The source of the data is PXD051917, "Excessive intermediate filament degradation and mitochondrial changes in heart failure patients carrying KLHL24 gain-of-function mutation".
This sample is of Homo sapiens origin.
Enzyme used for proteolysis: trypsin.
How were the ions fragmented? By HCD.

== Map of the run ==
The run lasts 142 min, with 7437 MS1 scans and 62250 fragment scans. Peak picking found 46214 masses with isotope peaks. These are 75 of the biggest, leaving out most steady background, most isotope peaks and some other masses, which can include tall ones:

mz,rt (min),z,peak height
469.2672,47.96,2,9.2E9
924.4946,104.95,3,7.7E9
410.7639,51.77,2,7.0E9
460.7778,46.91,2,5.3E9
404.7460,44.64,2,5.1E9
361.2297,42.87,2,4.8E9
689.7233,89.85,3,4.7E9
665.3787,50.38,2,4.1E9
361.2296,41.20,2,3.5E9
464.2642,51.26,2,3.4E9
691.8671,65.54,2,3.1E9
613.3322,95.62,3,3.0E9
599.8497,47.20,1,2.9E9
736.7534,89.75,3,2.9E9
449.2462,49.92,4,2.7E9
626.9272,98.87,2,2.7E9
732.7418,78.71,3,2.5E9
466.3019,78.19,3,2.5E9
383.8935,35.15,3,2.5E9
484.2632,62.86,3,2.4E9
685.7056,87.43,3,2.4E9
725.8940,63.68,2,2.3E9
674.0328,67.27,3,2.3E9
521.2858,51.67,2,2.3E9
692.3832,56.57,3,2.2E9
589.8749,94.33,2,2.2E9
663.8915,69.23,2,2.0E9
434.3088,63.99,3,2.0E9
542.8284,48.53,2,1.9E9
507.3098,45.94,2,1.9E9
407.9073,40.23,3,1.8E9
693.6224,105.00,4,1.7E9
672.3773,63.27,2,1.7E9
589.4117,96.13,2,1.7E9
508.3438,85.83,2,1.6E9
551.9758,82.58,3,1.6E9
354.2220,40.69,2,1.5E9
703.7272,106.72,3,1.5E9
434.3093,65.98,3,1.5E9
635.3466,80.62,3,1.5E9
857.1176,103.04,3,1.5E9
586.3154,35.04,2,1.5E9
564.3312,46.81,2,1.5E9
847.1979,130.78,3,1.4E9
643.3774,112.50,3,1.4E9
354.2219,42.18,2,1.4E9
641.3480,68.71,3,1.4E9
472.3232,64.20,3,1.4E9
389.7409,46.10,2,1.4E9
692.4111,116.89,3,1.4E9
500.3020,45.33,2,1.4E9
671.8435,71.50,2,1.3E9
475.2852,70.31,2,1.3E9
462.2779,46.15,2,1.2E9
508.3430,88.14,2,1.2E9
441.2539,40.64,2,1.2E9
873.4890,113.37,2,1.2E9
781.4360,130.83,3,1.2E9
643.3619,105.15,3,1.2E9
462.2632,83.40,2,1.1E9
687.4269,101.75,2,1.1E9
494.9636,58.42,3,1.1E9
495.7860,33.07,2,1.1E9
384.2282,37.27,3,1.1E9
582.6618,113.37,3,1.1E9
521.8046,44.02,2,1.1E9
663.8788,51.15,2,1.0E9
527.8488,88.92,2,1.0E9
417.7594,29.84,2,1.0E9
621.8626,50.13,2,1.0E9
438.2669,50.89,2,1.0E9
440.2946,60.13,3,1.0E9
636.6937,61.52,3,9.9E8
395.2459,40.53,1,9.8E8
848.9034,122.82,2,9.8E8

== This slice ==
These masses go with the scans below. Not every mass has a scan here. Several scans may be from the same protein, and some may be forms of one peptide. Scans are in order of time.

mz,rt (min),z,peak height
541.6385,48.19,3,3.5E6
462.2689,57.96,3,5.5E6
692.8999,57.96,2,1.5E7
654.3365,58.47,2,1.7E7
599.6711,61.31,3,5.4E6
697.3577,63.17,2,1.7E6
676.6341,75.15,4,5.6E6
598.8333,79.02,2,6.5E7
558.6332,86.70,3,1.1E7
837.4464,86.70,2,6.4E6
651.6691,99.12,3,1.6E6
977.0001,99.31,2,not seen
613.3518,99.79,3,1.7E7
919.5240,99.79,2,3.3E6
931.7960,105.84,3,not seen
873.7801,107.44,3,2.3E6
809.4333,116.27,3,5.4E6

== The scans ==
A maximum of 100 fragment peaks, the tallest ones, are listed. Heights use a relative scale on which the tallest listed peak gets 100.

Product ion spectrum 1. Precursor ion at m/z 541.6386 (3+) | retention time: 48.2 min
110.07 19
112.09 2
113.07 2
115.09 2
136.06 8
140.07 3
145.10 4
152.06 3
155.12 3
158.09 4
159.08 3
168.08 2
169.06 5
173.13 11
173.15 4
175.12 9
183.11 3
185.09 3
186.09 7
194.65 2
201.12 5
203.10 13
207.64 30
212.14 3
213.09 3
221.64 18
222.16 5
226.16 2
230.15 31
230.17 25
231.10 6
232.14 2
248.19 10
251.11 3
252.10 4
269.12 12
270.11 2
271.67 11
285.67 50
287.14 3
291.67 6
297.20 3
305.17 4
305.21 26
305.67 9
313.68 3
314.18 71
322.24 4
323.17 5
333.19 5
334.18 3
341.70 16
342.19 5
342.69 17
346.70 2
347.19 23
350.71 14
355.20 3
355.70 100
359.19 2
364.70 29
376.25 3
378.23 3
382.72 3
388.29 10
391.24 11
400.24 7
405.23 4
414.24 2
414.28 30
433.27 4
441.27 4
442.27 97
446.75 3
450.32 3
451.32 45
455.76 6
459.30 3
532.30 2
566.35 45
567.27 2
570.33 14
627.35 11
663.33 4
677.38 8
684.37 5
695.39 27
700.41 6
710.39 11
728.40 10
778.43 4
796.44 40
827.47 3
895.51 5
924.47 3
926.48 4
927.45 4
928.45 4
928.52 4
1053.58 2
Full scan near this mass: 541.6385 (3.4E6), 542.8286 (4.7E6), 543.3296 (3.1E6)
Call: (tmtpro)-HQGTVTEDK(tmtpro) (prob. 99%)
From: Isoform 2 of SWI/SNF complex subunit SMARCC2 (SMARCC2, Q8TAQ2-2) (or a close relative)
Assignments: immonium H (110.07) | internal QG-CO (158.09) | internal GT (159.08) | internal TV-CO (173.13) | internal TV-H2O (183.11) | internal QG (186.09) | internal TV (201.12) | internal TE-CO (203.10) | internal TE-H2O (213.09) | b1++ (221.64) | y1++ (226.16) | internal TE (231.10) | internal QGT-H2O (269.12) | b2++ (285.67) | internal QGT (287.14) | b3-H2O++ (305.17) | intact tag (305.21) | b3-NH3++ (305.67) | b3++ (314.18) | b4-H2O++ (355.70) | internal GTVT (359.19) | b4++ (364.70) | b5-H2O++ (405.23) | b5++ (414.24) | a1 (414.28) | b1 (442.27) | y1 (451.32) | b6-H2O++ (455.76) | y2 (566.35) | b2 (570.33) | b3 (627.35) | y3-H2O (677.38) | y3 (695.39) | a4 (700.41) | b4-H2O (710.39) | b4 (728.40) | y4-H2O (778.43) | y4 (796.44) | b5 (827.47) | y5 (895.51) | b6 (928.52) | y7 (1053.58)

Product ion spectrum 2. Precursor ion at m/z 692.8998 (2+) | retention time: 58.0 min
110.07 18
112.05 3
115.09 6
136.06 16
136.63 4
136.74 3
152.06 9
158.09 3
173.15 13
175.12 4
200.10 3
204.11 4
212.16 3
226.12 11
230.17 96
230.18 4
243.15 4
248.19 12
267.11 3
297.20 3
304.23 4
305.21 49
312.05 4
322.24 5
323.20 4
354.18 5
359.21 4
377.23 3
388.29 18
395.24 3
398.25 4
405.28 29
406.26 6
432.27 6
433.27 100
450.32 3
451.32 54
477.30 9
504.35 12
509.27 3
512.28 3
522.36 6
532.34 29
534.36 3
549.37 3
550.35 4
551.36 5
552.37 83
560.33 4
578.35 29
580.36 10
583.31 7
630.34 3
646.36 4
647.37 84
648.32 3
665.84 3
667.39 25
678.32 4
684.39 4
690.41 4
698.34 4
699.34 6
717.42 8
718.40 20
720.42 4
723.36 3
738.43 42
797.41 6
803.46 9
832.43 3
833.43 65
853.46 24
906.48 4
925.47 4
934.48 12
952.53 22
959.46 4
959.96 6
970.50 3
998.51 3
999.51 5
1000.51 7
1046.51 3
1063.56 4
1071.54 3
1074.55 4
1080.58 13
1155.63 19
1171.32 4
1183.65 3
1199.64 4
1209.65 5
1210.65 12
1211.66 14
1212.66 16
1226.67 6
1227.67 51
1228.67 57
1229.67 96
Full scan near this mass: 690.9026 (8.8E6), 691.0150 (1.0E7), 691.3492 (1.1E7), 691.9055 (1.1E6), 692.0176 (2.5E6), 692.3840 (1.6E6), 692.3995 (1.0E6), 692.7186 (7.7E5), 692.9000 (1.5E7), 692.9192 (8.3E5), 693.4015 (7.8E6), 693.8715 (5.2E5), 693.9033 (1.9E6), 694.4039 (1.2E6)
Call: (tmtpro)-QVDADTK(tmtpro) (prob. 99%)
From: Isoform 2 of SWI/SNF complex subunit SMARCC2 (SMARCC2, Q8TAQ2-2)
Assignments: intact tag (305.21) | a1 (405.28) | b1 (433.27) | y1 (451.32) | a2 (504.35) | b2 (532.34) | y2-H2O (534.36) | y2 (552.37) | b3-NH3 (630.34) | b3 (647.37) | y3 (667.39) | p-NH3++ (684.39) | a4 (690.41) | b4 (718.40) | y4-H2O (720.42) | y4 (738.43) | b5 (833.43) | y5 (853.46) | a6 (906.48) | b6 (934.48) | y6 (952.53)

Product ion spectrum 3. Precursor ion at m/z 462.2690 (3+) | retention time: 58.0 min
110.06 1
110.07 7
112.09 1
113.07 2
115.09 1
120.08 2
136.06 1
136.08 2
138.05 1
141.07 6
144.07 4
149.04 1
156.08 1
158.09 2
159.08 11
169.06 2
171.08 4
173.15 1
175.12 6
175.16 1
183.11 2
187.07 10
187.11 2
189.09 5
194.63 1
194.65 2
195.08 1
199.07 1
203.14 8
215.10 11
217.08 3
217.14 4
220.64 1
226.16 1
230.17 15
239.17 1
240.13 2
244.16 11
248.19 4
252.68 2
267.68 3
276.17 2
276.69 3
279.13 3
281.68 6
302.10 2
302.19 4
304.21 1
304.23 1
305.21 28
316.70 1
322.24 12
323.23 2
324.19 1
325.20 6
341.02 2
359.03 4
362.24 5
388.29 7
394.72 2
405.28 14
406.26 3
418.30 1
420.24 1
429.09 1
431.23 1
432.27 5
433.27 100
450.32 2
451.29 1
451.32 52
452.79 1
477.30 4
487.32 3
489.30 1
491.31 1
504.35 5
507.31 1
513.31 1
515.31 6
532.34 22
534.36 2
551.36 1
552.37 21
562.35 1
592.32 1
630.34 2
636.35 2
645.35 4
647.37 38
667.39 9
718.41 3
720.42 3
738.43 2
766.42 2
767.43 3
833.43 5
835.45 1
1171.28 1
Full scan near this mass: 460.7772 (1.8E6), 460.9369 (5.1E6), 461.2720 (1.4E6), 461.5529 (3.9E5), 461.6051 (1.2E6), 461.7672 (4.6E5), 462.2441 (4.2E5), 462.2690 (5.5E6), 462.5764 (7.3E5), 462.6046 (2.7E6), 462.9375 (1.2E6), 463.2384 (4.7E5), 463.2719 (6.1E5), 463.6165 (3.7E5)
The same neutral mass as scan 2, in a different charge state and at about the same time. Recurring here: that scan's b2, b3, b4, b5, y1, y2, y3 and y4.
Call: (tmtpro)-QVDADTK(tmtpro) (prob. 99%)
From: Isoform 2 of SWI/SNF complex subunit SMARCC2 (SMARCC2, Q8TAQ2-2)
Assignments: internal DA-CO (159.08) | internal DA (187.07) | internal VD-CO (187.11) | internal DT-CO (189.09) | internal DT-H2O (199.07) | internal VD (215.10) | internal DT (217.08) | y1++ (226.16) | y2-H2O++ (267.68) | y2++ (276.69) | internal DAD (302.10) | intact tag (305.21) | y3-H2O++ (325.20) | a1 (405.28) | b1 (433.27) | y1 (451.32) | a2 (504.35) | b2-NH3 (515.31) | b2 (532.34) | y2-H2O (534.36) | y2 (552.37) | b3-NH3 (630.34) | b3 (647.37) | y3 (667.39) | b4 (718.41) | y4-H2O (720.42) | y4 (738.43) | b5 (833.43) | y5-H2O (835.45)

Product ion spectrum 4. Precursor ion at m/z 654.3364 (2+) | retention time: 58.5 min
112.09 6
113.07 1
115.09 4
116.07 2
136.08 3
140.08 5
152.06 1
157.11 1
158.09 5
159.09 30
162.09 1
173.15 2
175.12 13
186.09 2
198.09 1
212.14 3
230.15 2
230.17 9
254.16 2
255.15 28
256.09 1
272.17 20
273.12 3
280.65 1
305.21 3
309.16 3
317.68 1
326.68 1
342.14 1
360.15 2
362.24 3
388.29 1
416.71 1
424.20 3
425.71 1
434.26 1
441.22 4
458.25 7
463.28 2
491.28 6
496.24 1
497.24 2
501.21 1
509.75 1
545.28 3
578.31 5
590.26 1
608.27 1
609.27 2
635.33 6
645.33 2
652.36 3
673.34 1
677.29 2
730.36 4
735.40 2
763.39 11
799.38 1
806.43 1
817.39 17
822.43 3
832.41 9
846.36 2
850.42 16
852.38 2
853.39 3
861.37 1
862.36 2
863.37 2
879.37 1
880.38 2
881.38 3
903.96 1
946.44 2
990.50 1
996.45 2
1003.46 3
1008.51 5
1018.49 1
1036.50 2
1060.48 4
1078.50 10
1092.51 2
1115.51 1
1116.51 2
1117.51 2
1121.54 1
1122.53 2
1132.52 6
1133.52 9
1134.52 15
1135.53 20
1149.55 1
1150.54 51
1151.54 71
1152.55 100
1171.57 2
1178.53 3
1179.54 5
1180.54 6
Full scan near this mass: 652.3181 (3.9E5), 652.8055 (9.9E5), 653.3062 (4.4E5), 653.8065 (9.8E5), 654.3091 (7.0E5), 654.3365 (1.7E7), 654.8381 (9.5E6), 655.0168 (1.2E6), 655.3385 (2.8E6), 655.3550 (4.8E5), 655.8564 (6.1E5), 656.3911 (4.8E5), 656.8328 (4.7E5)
Call: (tmtpro)-GESGQSWPR (prob. 99%)
From: Prostaglandin E synthase 3 (PTGES3, Q15185)
Assignments: immonium R-NH3 (112.09) | y1-H2O (157.11) | y1-NH3 (158.09) | immonium W (159.09) | y1 (175.12) | y2-H2O (254.16) | y2-NH3 (255.15) | y2 (272.17) | internal SGQ (273.12) | intact tag (305.21) | internal SGQS (360.15) | b1 (362.24) | y3-NH3 (441.22) | y3 (458.25) | a2 (463.28) | b2 (491.28) | y4 (545.28) | b3 (578.31) | b4 (635.33) | p-H2O++ (645.33) | y5 (673.34) | y6 (730.36) | a5 (735.40) | b5 (763.39) | y7-H2O (799.38) | y7 (817.39) | a6 (822.43) | b6-H2O (832.41) | b6 (850.42) | y8 (946.44) | a7 (1008.51) | b7-H2O (1018.49) | b7 (1036.50)

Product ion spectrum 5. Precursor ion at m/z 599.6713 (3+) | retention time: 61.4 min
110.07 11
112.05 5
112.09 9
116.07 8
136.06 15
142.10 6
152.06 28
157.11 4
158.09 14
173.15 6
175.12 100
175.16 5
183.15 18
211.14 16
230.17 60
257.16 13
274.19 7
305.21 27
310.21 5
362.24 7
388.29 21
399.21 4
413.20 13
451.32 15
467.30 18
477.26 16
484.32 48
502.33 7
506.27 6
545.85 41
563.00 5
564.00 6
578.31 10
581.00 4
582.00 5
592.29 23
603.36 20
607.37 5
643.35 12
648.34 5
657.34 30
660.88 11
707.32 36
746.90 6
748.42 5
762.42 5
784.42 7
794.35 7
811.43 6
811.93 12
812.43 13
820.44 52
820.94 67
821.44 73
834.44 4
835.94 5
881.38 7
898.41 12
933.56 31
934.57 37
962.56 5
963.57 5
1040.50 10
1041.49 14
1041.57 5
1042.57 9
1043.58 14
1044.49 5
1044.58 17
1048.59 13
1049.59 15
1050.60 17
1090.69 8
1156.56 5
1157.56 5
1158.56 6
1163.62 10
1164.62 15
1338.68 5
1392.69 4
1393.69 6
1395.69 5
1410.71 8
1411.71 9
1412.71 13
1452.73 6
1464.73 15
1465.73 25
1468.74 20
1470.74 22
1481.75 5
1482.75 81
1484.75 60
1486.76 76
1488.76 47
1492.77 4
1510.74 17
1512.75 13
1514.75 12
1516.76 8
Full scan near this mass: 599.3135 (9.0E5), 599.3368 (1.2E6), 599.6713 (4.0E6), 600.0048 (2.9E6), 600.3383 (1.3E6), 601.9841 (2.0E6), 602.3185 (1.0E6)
Call: (tmtpro)-GDDDSSK(tmtpro)PIVR (prob. 99%)
From: GPALPP motifs-containing protein 1 (GPALPP1, Q8IXQ4)
Assignments: immonium R-NH3 (112.09) | y1-H2O (157.11) | y1-NH3 (158.09) | y1 (175.12) | y2-NH3 (257.16) | y2 (274.19) | intact tag (305.21) | internal PIV (310.21) | b1 (362.24) | y4-NH3 (467.30) | b2 (477.26) | y4 (484.32) | y6++ (502.33) | y7++ (545.85) | b3 (592.29) | y8++ (603.36) | internal SSK(tmtpro) (607.37) | b7-H2O++ (648.34) | b7++ (657.34) | y9++ (660.88) | b4 (707.32) | b9++ (762.42) | b5 (794.35) | b6 (881.38) | y7 (1090.69)

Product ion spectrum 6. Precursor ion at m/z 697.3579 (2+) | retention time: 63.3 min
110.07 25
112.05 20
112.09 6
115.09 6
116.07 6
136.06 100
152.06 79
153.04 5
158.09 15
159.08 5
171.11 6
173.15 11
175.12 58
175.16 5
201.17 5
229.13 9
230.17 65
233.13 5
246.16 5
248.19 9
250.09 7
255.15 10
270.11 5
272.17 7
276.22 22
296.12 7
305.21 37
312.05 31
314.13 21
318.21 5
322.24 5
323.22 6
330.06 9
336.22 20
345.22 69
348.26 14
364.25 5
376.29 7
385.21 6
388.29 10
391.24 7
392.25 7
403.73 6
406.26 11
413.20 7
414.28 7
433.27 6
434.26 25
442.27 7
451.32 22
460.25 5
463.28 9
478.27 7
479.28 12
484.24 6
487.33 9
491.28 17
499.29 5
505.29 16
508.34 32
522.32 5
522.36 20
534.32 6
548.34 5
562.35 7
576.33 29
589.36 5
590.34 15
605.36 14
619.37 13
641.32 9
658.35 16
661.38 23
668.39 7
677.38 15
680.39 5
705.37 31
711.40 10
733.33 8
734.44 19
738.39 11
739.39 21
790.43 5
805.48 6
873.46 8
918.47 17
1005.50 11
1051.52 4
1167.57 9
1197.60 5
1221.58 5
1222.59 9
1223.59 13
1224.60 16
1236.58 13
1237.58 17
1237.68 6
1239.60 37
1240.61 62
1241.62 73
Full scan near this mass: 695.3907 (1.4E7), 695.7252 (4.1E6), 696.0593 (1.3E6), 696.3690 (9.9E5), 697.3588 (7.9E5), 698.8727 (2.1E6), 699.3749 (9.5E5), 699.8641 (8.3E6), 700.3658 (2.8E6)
Call: (tmtpro)-QLDEMNSPR (prob. 90%)
From: Sulfotransferase 1E1 (SULT1E1, P49888)
Assignments: immonium R-NH3 (112.09) | y1-NH3 (158.09) | y1 (175.12) | y2-NH3 (255.15) | y2 (272.17) | intact tag (305.21) | b1 (433.27) | b3 (661.38) | y6 (733.33) | b4 (790.43)
Probable second peptide in the scan: (tmtpro)-GEVAPDAK(tmtpro) [z=2] - y1 (451.32) | b2 (491.28) | y2 (522.36) | b3 (590.34) | y4 (734.44) | y5 (805.48) | b6 (873.46)

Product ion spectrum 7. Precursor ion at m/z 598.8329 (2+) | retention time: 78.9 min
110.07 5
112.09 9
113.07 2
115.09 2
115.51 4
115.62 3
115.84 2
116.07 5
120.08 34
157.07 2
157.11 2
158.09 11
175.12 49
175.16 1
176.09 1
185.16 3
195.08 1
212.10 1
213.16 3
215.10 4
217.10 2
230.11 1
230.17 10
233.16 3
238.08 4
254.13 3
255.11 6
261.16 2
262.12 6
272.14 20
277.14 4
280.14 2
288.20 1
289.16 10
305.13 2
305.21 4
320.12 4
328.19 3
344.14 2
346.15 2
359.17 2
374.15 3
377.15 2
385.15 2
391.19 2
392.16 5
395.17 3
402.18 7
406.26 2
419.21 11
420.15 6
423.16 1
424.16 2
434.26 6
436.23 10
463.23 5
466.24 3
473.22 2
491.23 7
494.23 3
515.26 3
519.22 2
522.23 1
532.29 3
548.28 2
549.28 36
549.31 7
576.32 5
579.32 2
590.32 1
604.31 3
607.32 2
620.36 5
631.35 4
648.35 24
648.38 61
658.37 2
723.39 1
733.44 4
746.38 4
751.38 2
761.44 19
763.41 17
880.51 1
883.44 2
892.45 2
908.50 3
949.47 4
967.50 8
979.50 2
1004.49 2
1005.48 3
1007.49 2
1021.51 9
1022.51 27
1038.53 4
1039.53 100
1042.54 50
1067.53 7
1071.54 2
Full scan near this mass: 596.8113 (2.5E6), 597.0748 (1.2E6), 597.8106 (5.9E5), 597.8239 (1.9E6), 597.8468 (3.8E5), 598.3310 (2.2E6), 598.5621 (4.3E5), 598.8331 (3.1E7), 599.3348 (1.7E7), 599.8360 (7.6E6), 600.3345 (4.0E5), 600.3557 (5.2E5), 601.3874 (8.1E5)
Call: (tmtpro)-EDVIFNR (prob. 99%)
From: Sulfotransferase 1E1 (SULT1E1, P49888)
Assignments: immonium R-NH3 (112.09) | immonium F (120.08) | y1-H2O (157.11) | y1-NH3 (158.09) | y1 (175.12) | internal VI-CO (185.16) | internal VI (213.16) | internal DV (215.10) | internal IF-CO (233.16) | internal IF (261.16) | internal FN (262.12) | y2-NH3 (272.14) | y2 (289.16) | intact tag (305.21) | internal DVI (328.19) | a1 (406.26) | y3-NH3 (419.21) | b1 (434.26) | y3 (436.23) | y4-NH3 (532.29) | b2 (549.28) | y4 (549.31) | p-NH3++ (590.32) | a3 (620.36) | y5-NH3 (631.35) | b3 (648.35) | y5 (648.38) | a4 (733.44) | y6-NH3 (746.38) | b4 (761.44) | y6 (763.41) | a5 (880.51) | b5 (908.50)

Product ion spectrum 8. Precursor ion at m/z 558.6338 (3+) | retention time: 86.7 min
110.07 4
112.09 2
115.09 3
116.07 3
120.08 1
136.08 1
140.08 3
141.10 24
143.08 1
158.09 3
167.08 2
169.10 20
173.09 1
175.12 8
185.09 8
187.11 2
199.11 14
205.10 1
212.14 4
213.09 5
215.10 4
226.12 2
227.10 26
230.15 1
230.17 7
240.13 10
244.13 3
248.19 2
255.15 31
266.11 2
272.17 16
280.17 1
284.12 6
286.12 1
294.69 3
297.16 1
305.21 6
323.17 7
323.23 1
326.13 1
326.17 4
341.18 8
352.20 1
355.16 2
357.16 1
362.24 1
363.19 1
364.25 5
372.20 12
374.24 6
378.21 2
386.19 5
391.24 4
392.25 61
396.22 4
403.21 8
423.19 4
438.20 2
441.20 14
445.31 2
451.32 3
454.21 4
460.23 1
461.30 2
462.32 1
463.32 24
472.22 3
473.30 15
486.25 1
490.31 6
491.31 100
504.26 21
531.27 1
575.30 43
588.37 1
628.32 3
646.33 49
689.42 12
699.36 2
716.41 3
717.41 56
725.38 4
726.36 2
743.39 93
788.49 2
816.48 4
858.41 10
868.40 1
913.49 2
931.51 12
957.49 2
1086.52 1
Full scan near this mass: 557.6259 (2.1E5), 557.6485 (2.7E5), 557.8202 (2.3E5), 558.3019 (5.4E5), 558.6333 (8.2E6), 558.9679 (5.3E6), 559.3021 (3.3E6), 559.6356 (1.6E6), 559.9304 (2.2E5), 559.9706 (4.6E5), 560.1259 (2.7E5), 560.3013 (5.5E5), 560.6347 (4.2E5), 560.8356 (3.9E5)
Call: (tmtpro)-SVPEVDPAATMPR (prob. 99%)
From: TOM1-like protein 2 (TOM1L2, Q6ZVM7)
Assignments: immonium R-NH3 (112.09) | internal AA-CO (115.09) | internal PA-CO (141.10) | internal AA (143.08) | y1-NH3 (158.09) | internal PA (169.10) | internal AT (173.09) | y1 (175.12) | internal DP-CO (185.09) | internal VD-CO (187.11) | internal PE-CO (199.11) | internal DP (213.09) | internal VD (215.10) | internal AAT-H2O (226.12) | internal PE (227.10) | internal PAA (240.13) | internal AAT (244.13) | y2-NH3 (255.15) | y2 (272.17) | internal DPA (284.12) | intact tag (305.21) | internal VPE (326.17) | internal PAAT (341.18) | internal DPAA (355.16) | y7-H2O++ (363.19) | a1 (364.25) | y7++ (372.20) | y3-NH3 (386.19) | b1 (392.25) | y3 (403.21) | internal PEVD (441.20) | a2 (463.32) | internal PAATM (472.22) | b2-H2O (473.30) | y4-H2O (486.25) | b2 (491.31) | y4 (504.26) | y5 (575.30) | b3 (588.37) | y6-H2O (628.32) | y6 (646.33) | a4 (689.42) | b4 (717.41) | y7-H2O (725.38) | y7-NH3 (726.36) | y7 (743.39) | a5 (788.49) | b5 (816.48) | y8 (858.41) | b6-H2O (913.49) | b6 (931.51) | y9 (957.49) | y10 (1086.52)

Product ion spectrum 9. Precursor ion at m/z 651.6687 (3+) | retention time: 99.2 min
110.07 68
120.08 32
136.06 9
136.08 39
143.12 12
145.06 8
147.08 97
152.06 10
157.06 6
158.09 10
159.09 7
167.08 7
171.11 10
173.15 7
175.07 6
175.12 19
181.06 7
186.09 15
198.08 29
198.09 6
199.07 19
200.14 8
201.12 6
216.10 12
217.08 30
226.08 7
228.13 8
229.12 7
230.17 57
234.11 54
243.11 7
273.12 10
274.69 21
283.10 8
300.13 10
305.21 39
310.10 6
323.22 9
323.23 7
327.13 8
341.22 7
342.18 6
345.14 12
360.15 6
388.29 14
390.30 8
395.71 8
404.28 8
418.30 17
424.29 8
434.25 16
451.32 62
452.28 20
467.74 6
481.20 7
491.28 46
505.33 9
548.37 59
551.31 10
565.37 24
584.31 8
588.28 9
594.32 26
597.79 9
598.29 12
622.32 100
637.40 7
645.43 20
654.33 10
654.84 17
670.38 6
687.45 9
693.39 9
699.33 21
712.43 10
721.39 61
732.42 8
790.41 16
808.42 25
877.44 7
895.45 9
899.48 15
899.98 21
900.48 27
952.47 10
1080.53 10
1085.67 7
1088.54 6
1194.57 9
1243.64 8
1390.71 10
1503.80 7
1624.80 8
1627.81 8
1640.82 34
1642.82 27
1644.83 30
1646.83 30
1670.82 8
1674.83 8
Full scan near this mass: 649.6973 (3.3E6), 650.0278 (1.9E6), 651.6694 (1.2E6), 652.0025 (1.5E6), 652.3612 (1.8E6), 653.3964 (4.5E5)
Call: (tmtpro)-EGMVSSGQNLLAVESQ (prob. 99%)
From: Tyrosine-protein phosphatase non-receptor type 9 (PTPN9, P43378)
Assignments: y1 (147.08) | y2-H2O (216.10) | y2-NH3 (217.08) | y2 (234.11) | internal SGQ (273.12) | internal GQN (300.13) | intact tag (305.21) | internal NLL (341.22) | y3-H2O (345.14) | internal SSGQ (360.15) | b1 (434.25) | b2 (491.28) | a3 (594.32) | b3 (622.32) | a4 (693.39) | b4 (721.39) | b5-H2O (790.41) | b5 (808.42) | b6-H2O (877.44) | b6 (895.45) | b7 (952.47) | b8 (1080.53) | b9 (1194.57)

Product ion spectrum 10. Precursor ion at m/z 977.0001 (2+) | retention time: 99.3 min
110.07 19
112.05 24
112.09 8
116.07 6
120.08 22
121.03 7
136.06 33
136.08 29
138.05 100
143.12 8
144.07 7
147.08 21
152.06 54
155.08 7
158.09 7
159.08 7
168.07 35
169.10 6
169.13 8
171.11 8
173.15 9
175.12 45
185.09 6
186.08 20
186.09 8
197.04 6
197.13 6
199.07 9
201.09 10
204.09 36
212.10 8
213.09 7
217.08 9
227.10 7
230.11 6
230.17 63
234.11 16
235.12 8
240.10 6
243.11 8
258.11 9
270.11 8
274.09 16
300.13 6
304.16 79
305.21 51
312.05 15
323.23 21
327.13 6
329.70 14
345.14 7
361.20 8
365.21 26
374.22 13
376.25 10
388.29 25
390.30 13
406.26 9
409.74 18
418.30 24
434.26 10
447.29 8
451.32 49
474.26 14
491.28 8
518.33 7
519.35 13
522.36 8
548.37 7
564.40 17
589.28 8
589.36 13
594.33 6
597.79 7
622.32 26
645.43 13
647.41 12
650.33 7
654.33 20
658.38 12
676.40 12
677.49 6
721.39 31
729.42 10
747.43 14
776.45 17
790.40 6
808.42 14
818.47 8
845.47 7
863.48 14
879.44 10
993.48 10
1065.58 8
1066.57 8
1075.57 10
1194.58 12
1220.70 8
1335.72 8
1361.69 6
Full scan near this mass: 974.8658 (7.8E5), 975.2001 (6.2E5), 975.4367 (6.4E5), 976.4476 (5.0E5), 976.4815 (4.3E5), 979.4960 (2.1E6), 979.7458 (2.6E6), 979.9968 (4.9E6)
The same neutral mass as scan 9, in a different charge state and at about the same time. Recurring here: that scan's b1, b2, b3, b4, b5, b9, y1 and y2.
Call: (tmtpro)-EGMVSSGQNLLAVESQ (prob. 90%)
From: Tyrosine-protein phosphatase non-receptor type 9 (PTPN9, P43378)
Assignments: y1 (147.08) | y2-NH3 (217.08) | y2 (234.11) | intact tag (305.21) | y3-H2O (345.14) | a1 (406.26) | b1 (434.26) | b2 (491.28) | a3 (594.33) | b3 (622.32) | b4 (721.39) | b5-H2O (790.40) | b5 (808.42) | b9 (1194.58)

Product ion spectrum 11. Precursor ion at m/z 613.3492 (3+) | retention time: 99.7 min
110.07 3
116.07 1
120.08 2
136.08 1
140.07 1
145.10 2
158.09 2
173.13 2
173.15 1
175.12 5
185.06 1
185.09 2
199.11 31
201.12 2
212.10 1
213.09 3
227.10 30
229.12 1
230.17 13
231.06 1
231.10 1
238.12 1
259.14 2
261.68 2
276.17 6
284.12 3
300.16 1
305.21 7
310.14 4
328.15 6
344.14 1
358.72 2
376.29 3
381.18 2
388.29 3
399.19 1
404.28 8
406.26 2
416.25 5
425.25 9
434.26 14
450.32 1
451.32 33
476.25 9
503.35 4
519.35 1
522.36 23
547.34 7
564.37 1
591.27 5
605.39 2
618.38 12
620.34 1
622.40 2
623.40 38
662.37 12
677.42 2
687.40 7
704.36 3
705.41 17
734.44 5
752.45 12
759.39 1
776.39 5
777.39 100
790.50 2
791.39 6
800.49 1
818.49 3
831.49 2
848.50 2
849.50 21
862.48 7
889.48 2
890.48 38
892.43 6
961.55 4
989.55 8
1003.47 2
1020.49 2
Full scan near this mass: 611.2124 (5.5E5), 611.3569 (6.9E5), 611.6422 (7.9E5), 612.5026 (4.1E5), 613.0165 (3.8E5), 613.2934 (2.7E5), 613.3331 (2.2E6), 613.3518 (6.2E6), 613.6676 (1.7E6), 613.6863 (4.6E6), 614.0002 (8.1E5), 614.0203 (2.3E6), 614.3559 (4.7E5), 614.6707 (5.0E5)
Call: (tmtpro)-ELDDLVPETAK(tmtpro) (prob. 99%)
From: Isoform 2 of SWI/SNF complex subunit SMARCC2 (SMARCC2, Q8TAQ2-2)
Assignments: internal PE-CO (199.11) | internal LD-CO (201.12) | internal ET-H2O (213.09) | internal PE (227.10) | internal LD (229.12) | internal DD (231.06) | internal ET (231.10) | y2++ (261.68) | intact tag (305.21) | internal PET-H2O (310.14) | internal PET (328.15) | internal LDD (344.14) | internal PETA (399.19) | a1 (406.26) | y5-H2O++ (416.25) | y5++ (425.25) | b1 (434.26) | y1 (451.32) | a2 (519.35) | y2 (522.36) | b2 (547.34) | y3-H2O (605.39) | y3 (623.40) | b3 (662.37) | y4-H2O (734.44) | y4 (752.45) | b4-H2O (759.39) | b4 (777.39) | y5-H2O (831.49) | y5 (849.50) | a5 (862.48) | b5 (890.48) | a6 (961.55) | b6 (989.55)
Probable second peptide in the scan: (tmtpro)-VVDSLQTSLDAETR [z=3] - y1 (175.12) | y2 (276.17) | y4 (476.25) | b2 (503.35) | y5 (591.27) | b3 (618.38) | y6 (704.36) | b4 (705.41) | y7 (791.39) | b5 (818.49) | y8 (892.43) | y9 (1020.49)

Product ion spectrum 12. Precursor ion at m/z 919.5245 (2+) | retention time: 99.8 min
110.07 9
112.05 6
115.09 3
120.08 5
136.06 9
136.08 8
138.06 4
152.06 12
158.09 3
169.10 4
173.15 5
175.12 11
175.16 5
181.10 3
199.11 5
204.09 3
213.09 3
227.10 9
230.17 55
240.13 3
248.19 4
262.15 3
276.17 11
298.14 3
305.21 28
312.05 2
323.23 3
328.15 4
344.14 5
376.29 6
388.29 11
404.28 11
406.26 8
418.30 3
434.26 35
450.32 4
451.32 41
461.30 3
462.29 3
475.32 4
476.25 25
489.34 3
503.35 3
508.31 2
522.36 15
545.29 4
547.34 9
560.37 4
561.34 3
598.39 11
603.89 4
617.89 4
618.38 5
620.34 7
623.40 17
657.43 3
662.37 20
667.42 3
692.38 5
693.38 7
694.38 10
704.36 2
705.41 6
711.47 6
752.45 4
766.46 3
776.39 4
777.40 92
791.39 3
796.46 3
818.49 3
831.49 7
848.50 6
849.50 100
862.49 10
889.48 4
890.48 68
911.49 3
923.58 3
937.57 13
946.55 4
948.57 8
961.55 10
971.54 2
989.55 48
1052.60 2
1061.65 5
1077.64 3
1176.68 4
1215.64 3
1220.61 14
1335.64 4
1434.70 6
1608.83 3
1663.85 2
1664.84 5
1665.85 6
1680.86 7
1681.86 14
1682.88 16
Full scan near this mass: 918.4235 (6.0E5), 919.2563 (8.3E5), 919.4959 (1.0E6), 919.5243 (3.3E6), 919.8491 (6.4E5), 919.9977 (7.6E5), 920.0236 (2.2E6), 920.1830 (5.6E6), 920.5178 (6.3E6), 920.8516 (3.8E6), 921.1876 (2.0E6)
The same neutral mass as scan 11, at another charge and at about the same time. Recurring here: scan 11's b4, b5, b6, y1, y2, y3, y4 and y5.
Call: (tmtpro)-ELDDLVPETAK(tmtpro) (prob. 99%)
From: Isoform 2 of SWI/SNF complex subunit SMARCC2 (SMARCC2, Q8TAQ2-2)
Assignments: internal PE-CO (199.11) | internal PE (227.10) | intact tag (305.21) | internal PET (328.15) | internal LDD (344.14) | a1 (406.26) | b1 (434.26) | y1 (451.32) | y2 (522.36) | b2 (547.34) | y3 (623.40) | b3 (662.37) | y10-NH3++ (694.38) | y4 (752.45) | b4 (777.40) | y5-H2O (831.49) | y5 (849.50) | a5 (862.49) | b5 (890.48) | y6 (948.57) | a6 (961.55) | b6-H2O (971.54) | b6 (989.55) | y7 (1061.65) | y8 (1176.68) | b8 (1215.64)

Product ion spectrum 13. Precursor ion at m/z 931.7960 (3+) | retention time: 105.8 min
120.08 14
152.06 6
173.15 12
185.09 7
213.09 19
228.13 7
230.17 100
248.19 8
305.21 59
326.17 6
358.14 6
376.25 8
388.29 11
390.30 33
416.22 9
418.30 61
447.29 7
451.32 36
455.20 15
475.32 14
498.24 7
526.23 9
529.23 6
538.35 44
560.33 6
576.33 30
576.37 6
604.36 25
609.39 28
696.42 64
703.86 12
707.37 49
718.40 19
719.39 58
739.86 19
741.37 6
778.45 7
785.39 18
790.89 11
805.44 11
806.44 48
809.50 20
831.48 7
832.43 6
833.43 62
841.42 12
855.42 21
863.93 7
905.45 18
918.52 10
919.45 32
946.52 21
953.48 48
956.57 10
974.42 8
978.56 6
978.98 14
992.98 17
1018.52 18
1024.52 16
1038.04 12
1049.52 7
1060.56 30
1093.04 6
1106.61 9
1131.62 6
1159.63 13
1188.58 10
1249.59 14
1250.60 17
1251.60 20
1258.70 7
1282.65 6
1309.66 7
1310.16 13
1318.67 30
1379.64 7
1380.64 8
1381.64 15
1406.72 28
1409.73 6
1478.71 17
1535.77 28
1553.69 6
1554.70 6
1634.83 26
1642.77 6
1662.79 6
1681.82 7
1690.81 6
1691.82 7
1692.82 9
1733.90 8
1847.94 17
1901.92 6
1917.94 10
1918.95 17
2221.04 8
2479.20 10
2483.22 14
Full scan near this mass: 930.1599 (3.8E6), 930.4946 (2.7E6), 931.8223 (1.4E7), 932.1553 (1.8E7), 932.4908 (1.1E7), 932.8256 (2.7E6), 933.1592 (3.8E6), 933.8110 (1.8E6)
Call: (tmtpro)-AAEMVPDLPSPPMEAPAPASNPSGR (prob. 99%)
From: TOM1-like protein 2 (TOM1L2, Q6ZVM7)
Assignments: intact tag (305.21) | b1 (376.25) | y4 (416.22) | b2 (447.29) | b3 (576.33) | b4 (707.37) | y15++ (739.86) | a5 (778.45) | y8 (785.39) | b5 (806.44) | y10 (953.48) | b7 (1018.52) | y11 (1024.52) | y14 (1381.64) | y15 (1478.71) | y17 (1662.79)

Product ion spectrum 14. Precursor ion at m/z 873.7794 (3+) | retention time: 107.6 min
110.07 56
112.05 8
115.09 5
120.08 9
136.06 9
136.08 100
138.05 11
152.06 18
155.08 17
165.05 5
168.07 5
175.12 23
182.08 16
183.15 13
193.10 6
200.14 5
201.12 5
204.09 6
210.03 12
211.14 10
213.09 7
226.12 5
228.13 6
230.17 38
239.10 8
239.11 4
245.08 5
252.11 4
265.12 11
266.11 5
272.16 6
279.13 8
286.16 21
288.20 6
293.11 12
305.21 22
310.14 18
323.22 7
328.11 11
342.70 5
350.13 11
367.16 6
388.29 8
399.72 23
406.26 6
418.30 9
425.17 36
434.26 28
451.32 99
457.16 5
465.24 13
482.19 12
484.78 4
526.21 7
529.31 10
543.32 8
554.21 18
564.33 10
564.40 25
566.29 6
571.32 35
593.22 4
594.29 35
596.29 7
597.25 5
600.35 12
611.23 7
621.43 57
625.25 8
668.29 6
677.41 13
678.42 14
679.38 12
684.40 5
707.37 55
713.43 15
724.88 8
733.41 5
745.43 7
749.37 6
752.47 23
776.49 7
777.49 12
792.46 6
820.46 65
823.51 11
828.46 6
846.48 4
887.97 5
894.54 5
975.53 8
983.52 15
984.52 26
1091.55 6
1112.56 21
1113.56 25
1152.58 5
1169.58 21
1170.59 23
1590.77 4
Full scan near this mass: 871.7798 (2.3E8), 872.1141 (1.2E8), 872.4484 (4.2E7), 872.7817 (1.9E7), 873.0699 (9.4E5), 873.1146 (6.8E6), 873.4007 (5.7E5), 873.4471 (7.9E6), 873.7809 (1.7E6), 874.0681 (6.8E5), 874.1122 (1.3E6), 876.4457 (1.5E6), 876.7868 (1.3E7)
Call: no reliable match

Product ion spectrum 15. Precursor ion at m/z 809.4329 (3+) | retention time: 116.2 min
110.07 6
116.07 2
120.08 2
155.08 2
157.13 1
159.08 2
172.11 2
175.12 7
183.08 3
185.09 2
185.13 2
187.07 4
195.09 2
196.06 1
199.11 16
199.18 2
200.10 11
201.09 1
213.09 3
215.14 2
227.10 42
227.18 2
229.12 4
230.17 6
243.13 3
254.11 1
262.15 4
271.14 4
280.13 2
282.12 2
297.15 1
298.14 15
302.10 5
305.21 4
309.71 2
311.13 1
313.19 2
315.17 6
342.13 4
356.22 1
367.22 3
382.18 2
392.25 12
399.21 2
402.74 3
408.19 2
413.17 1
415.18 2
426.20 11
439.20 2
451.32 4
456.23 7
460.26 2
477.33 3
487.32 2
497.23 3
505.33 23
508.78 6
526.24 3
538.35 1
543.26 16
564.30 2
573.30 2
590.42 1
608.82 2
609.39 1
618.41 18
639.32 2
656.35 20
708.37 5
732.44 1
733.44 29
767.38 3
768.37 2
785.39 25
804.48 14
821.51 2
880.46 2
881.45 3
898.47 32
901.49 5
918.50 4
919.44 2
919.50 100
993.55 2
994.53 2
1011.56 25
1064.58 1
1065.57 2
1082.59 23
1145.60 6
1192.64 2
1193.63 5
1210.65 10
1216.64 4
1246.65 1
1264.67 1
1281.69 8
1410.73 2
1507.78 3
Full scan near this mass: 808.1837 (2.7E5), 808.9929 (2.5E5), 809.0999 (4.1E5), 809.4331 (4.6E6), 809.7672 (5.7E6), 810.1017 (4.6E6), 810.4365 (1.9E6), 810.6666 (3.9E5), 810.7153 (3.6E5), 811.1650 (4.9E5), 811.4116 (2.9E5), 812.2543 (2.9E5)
Call: (tmtpro)-SILDADPEAQALLEISGHSR (prob. 99%)
From: MTOR-associated protein MEAK7 (MEAK7, Q6P9B6)
Assignments: immonium H (110.07) | internal AL-CO (157.13) | internal DA-CO (159.08) | internal AQ-CO (172.11) | y1 (175.12) | internal EA-H2O (183.08) | internal DP-CO (185.09) | internal AL (185.13) | internal DA (187.07) | internal GH (195.09) | internal PE-CO (199.11) | internal IL-CO (199.18) | internal AQ (200.10) | internal EA (201.09) | internal DP (213.09) | internal LE-CO (215.14) | internal PE (227.10) | internal IL (227.18) | internal LD (229.12) | internal LE (243.13) | y2 (262.15) | internal AQA (271.14) | internal PEA-H2O (280.13) | internal SGH (282.12) | internal PEA (298.14) | internal DAD (302.10) | intact tag (305.21) | internal QAL (313.19) | internal DPE (342.13) | internal LLE (356.22) | y3-NH3 (382.18) | b1 (392.25) | y3 (399.21) | internal ADPE (413.17) | internal LDAD (415.18) | internal PEAQ (426.20) | y4-NH3 (439.20) | y4 (456.23) | a2 (477.33) | b2-H2O (487.32) | internal PEAQA (497.23) | b2 (505.33) | y5-NH3 (526.24) | y5 (543.26) | a3 (590.42) | b3 (618.41) | y6-NH3 (639.32) | y6 (656.35) | b4 (733.44) | y7-H2O (767.38) | y7-NH3 (768.37) | y7 (785.39) | b5 (804.48) | y8-H2O (880.46) | y8-NH3 (881.45) | y8 (898.47) | b6-H2O (901.49) | b6 (919.50) | y9-H2O (993.55) | y9-NH3 (994.53) | y9 (1011.56) | y10-H2O (1064.58) | y10-NH3 (1065.57) | y10 (1082.59) | b8 (1145.60) | y11-H2O (1192.64) | y11-NH3 (1193.63) | y11 (1210.65) | b9 (1216.64) | y12-NH3 (1264.67) | y12 (1281.69) | y13 (1410.73) | y14 (1507.78)

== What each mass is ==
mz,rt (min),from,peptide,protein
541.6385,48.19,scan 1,(tmtpro)-HQGTVTEDK(tmtpro),SMARCC2 (or a close relative)
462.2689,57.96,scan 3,(tmtpro)-QVDADTK(tmtpro),SMARCC2
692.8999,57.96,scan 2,(tmtpro)-QVDADTK(tmtpro),SMARCC2
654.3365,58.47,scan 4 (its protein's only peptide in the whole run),(tmtpro)-GESGQSWPR,PTGES3 (rests on one peptide)
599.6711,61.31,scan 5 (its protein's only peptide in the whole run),(tmtpro)-GDDDSSK(tmtpro)PIVR,GPALPP1 (rests on one peptide)
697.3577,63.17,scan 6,(tmtpro)-QLDEMNSPR,SULT1E1
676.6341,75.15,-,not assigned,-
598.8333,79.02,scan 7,(tmtpro)-EDVIFNR,SULT1E1
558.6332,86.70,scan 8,(tmtpro)-SVPEVDPAATMPR,TOM1L2
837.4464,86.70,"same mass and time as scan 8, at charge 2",(tmtpro)-SVPEVDPAATMPR,TOM1L2
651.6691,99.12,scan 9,(tmtpro)-EGMVSSGQNLLAVESQ,PTPN9
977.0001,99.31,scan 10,(tmtpro)-EGMVSSGQNLLAVESQ,PTPN9
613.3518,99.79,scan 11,(tmtpro)-ELDDLVPETAK(tmtpro),SMARCC2
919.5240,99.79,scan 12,(tmtpro)-ELDDLVPETAK(tmtpro),SMARCC2
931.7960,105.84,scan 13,(tmtpro)-AAEMVPDLPSPPMEAPAPASNPSGR,TOM1L2
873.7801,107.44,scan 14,not assigned,-
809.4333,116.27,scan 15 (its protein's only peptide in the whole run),(tmtpro)-SILDADPEAQALLEISGHSR,MEAK7 (rests on one peptide)

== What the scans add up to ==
- Scans 1, 2, 3, 11 and 12: 3 peptides of Isoform 2 of SWI/SNF complex subunit SMARCC2 (SMARCC2, Q8TAQ2-2). These scans cover residues 163-171, 553-559 and 566-576 of its 1130 residues. 1 of the peptides could also come from a close relative.
- Scans 6 and 7: 2 peptides of Sulfotransferase 1E1 (SULT1E1, P49888). These scans cover residues 71-77 and 94-102 of its 294 residues.
- Scans 8 and 13: 2 peptides of TOM1-like protein 2 (TOM1L2, Q6ZVM7). These scans cover residues 168-180 and 470-494 of its 507 residues.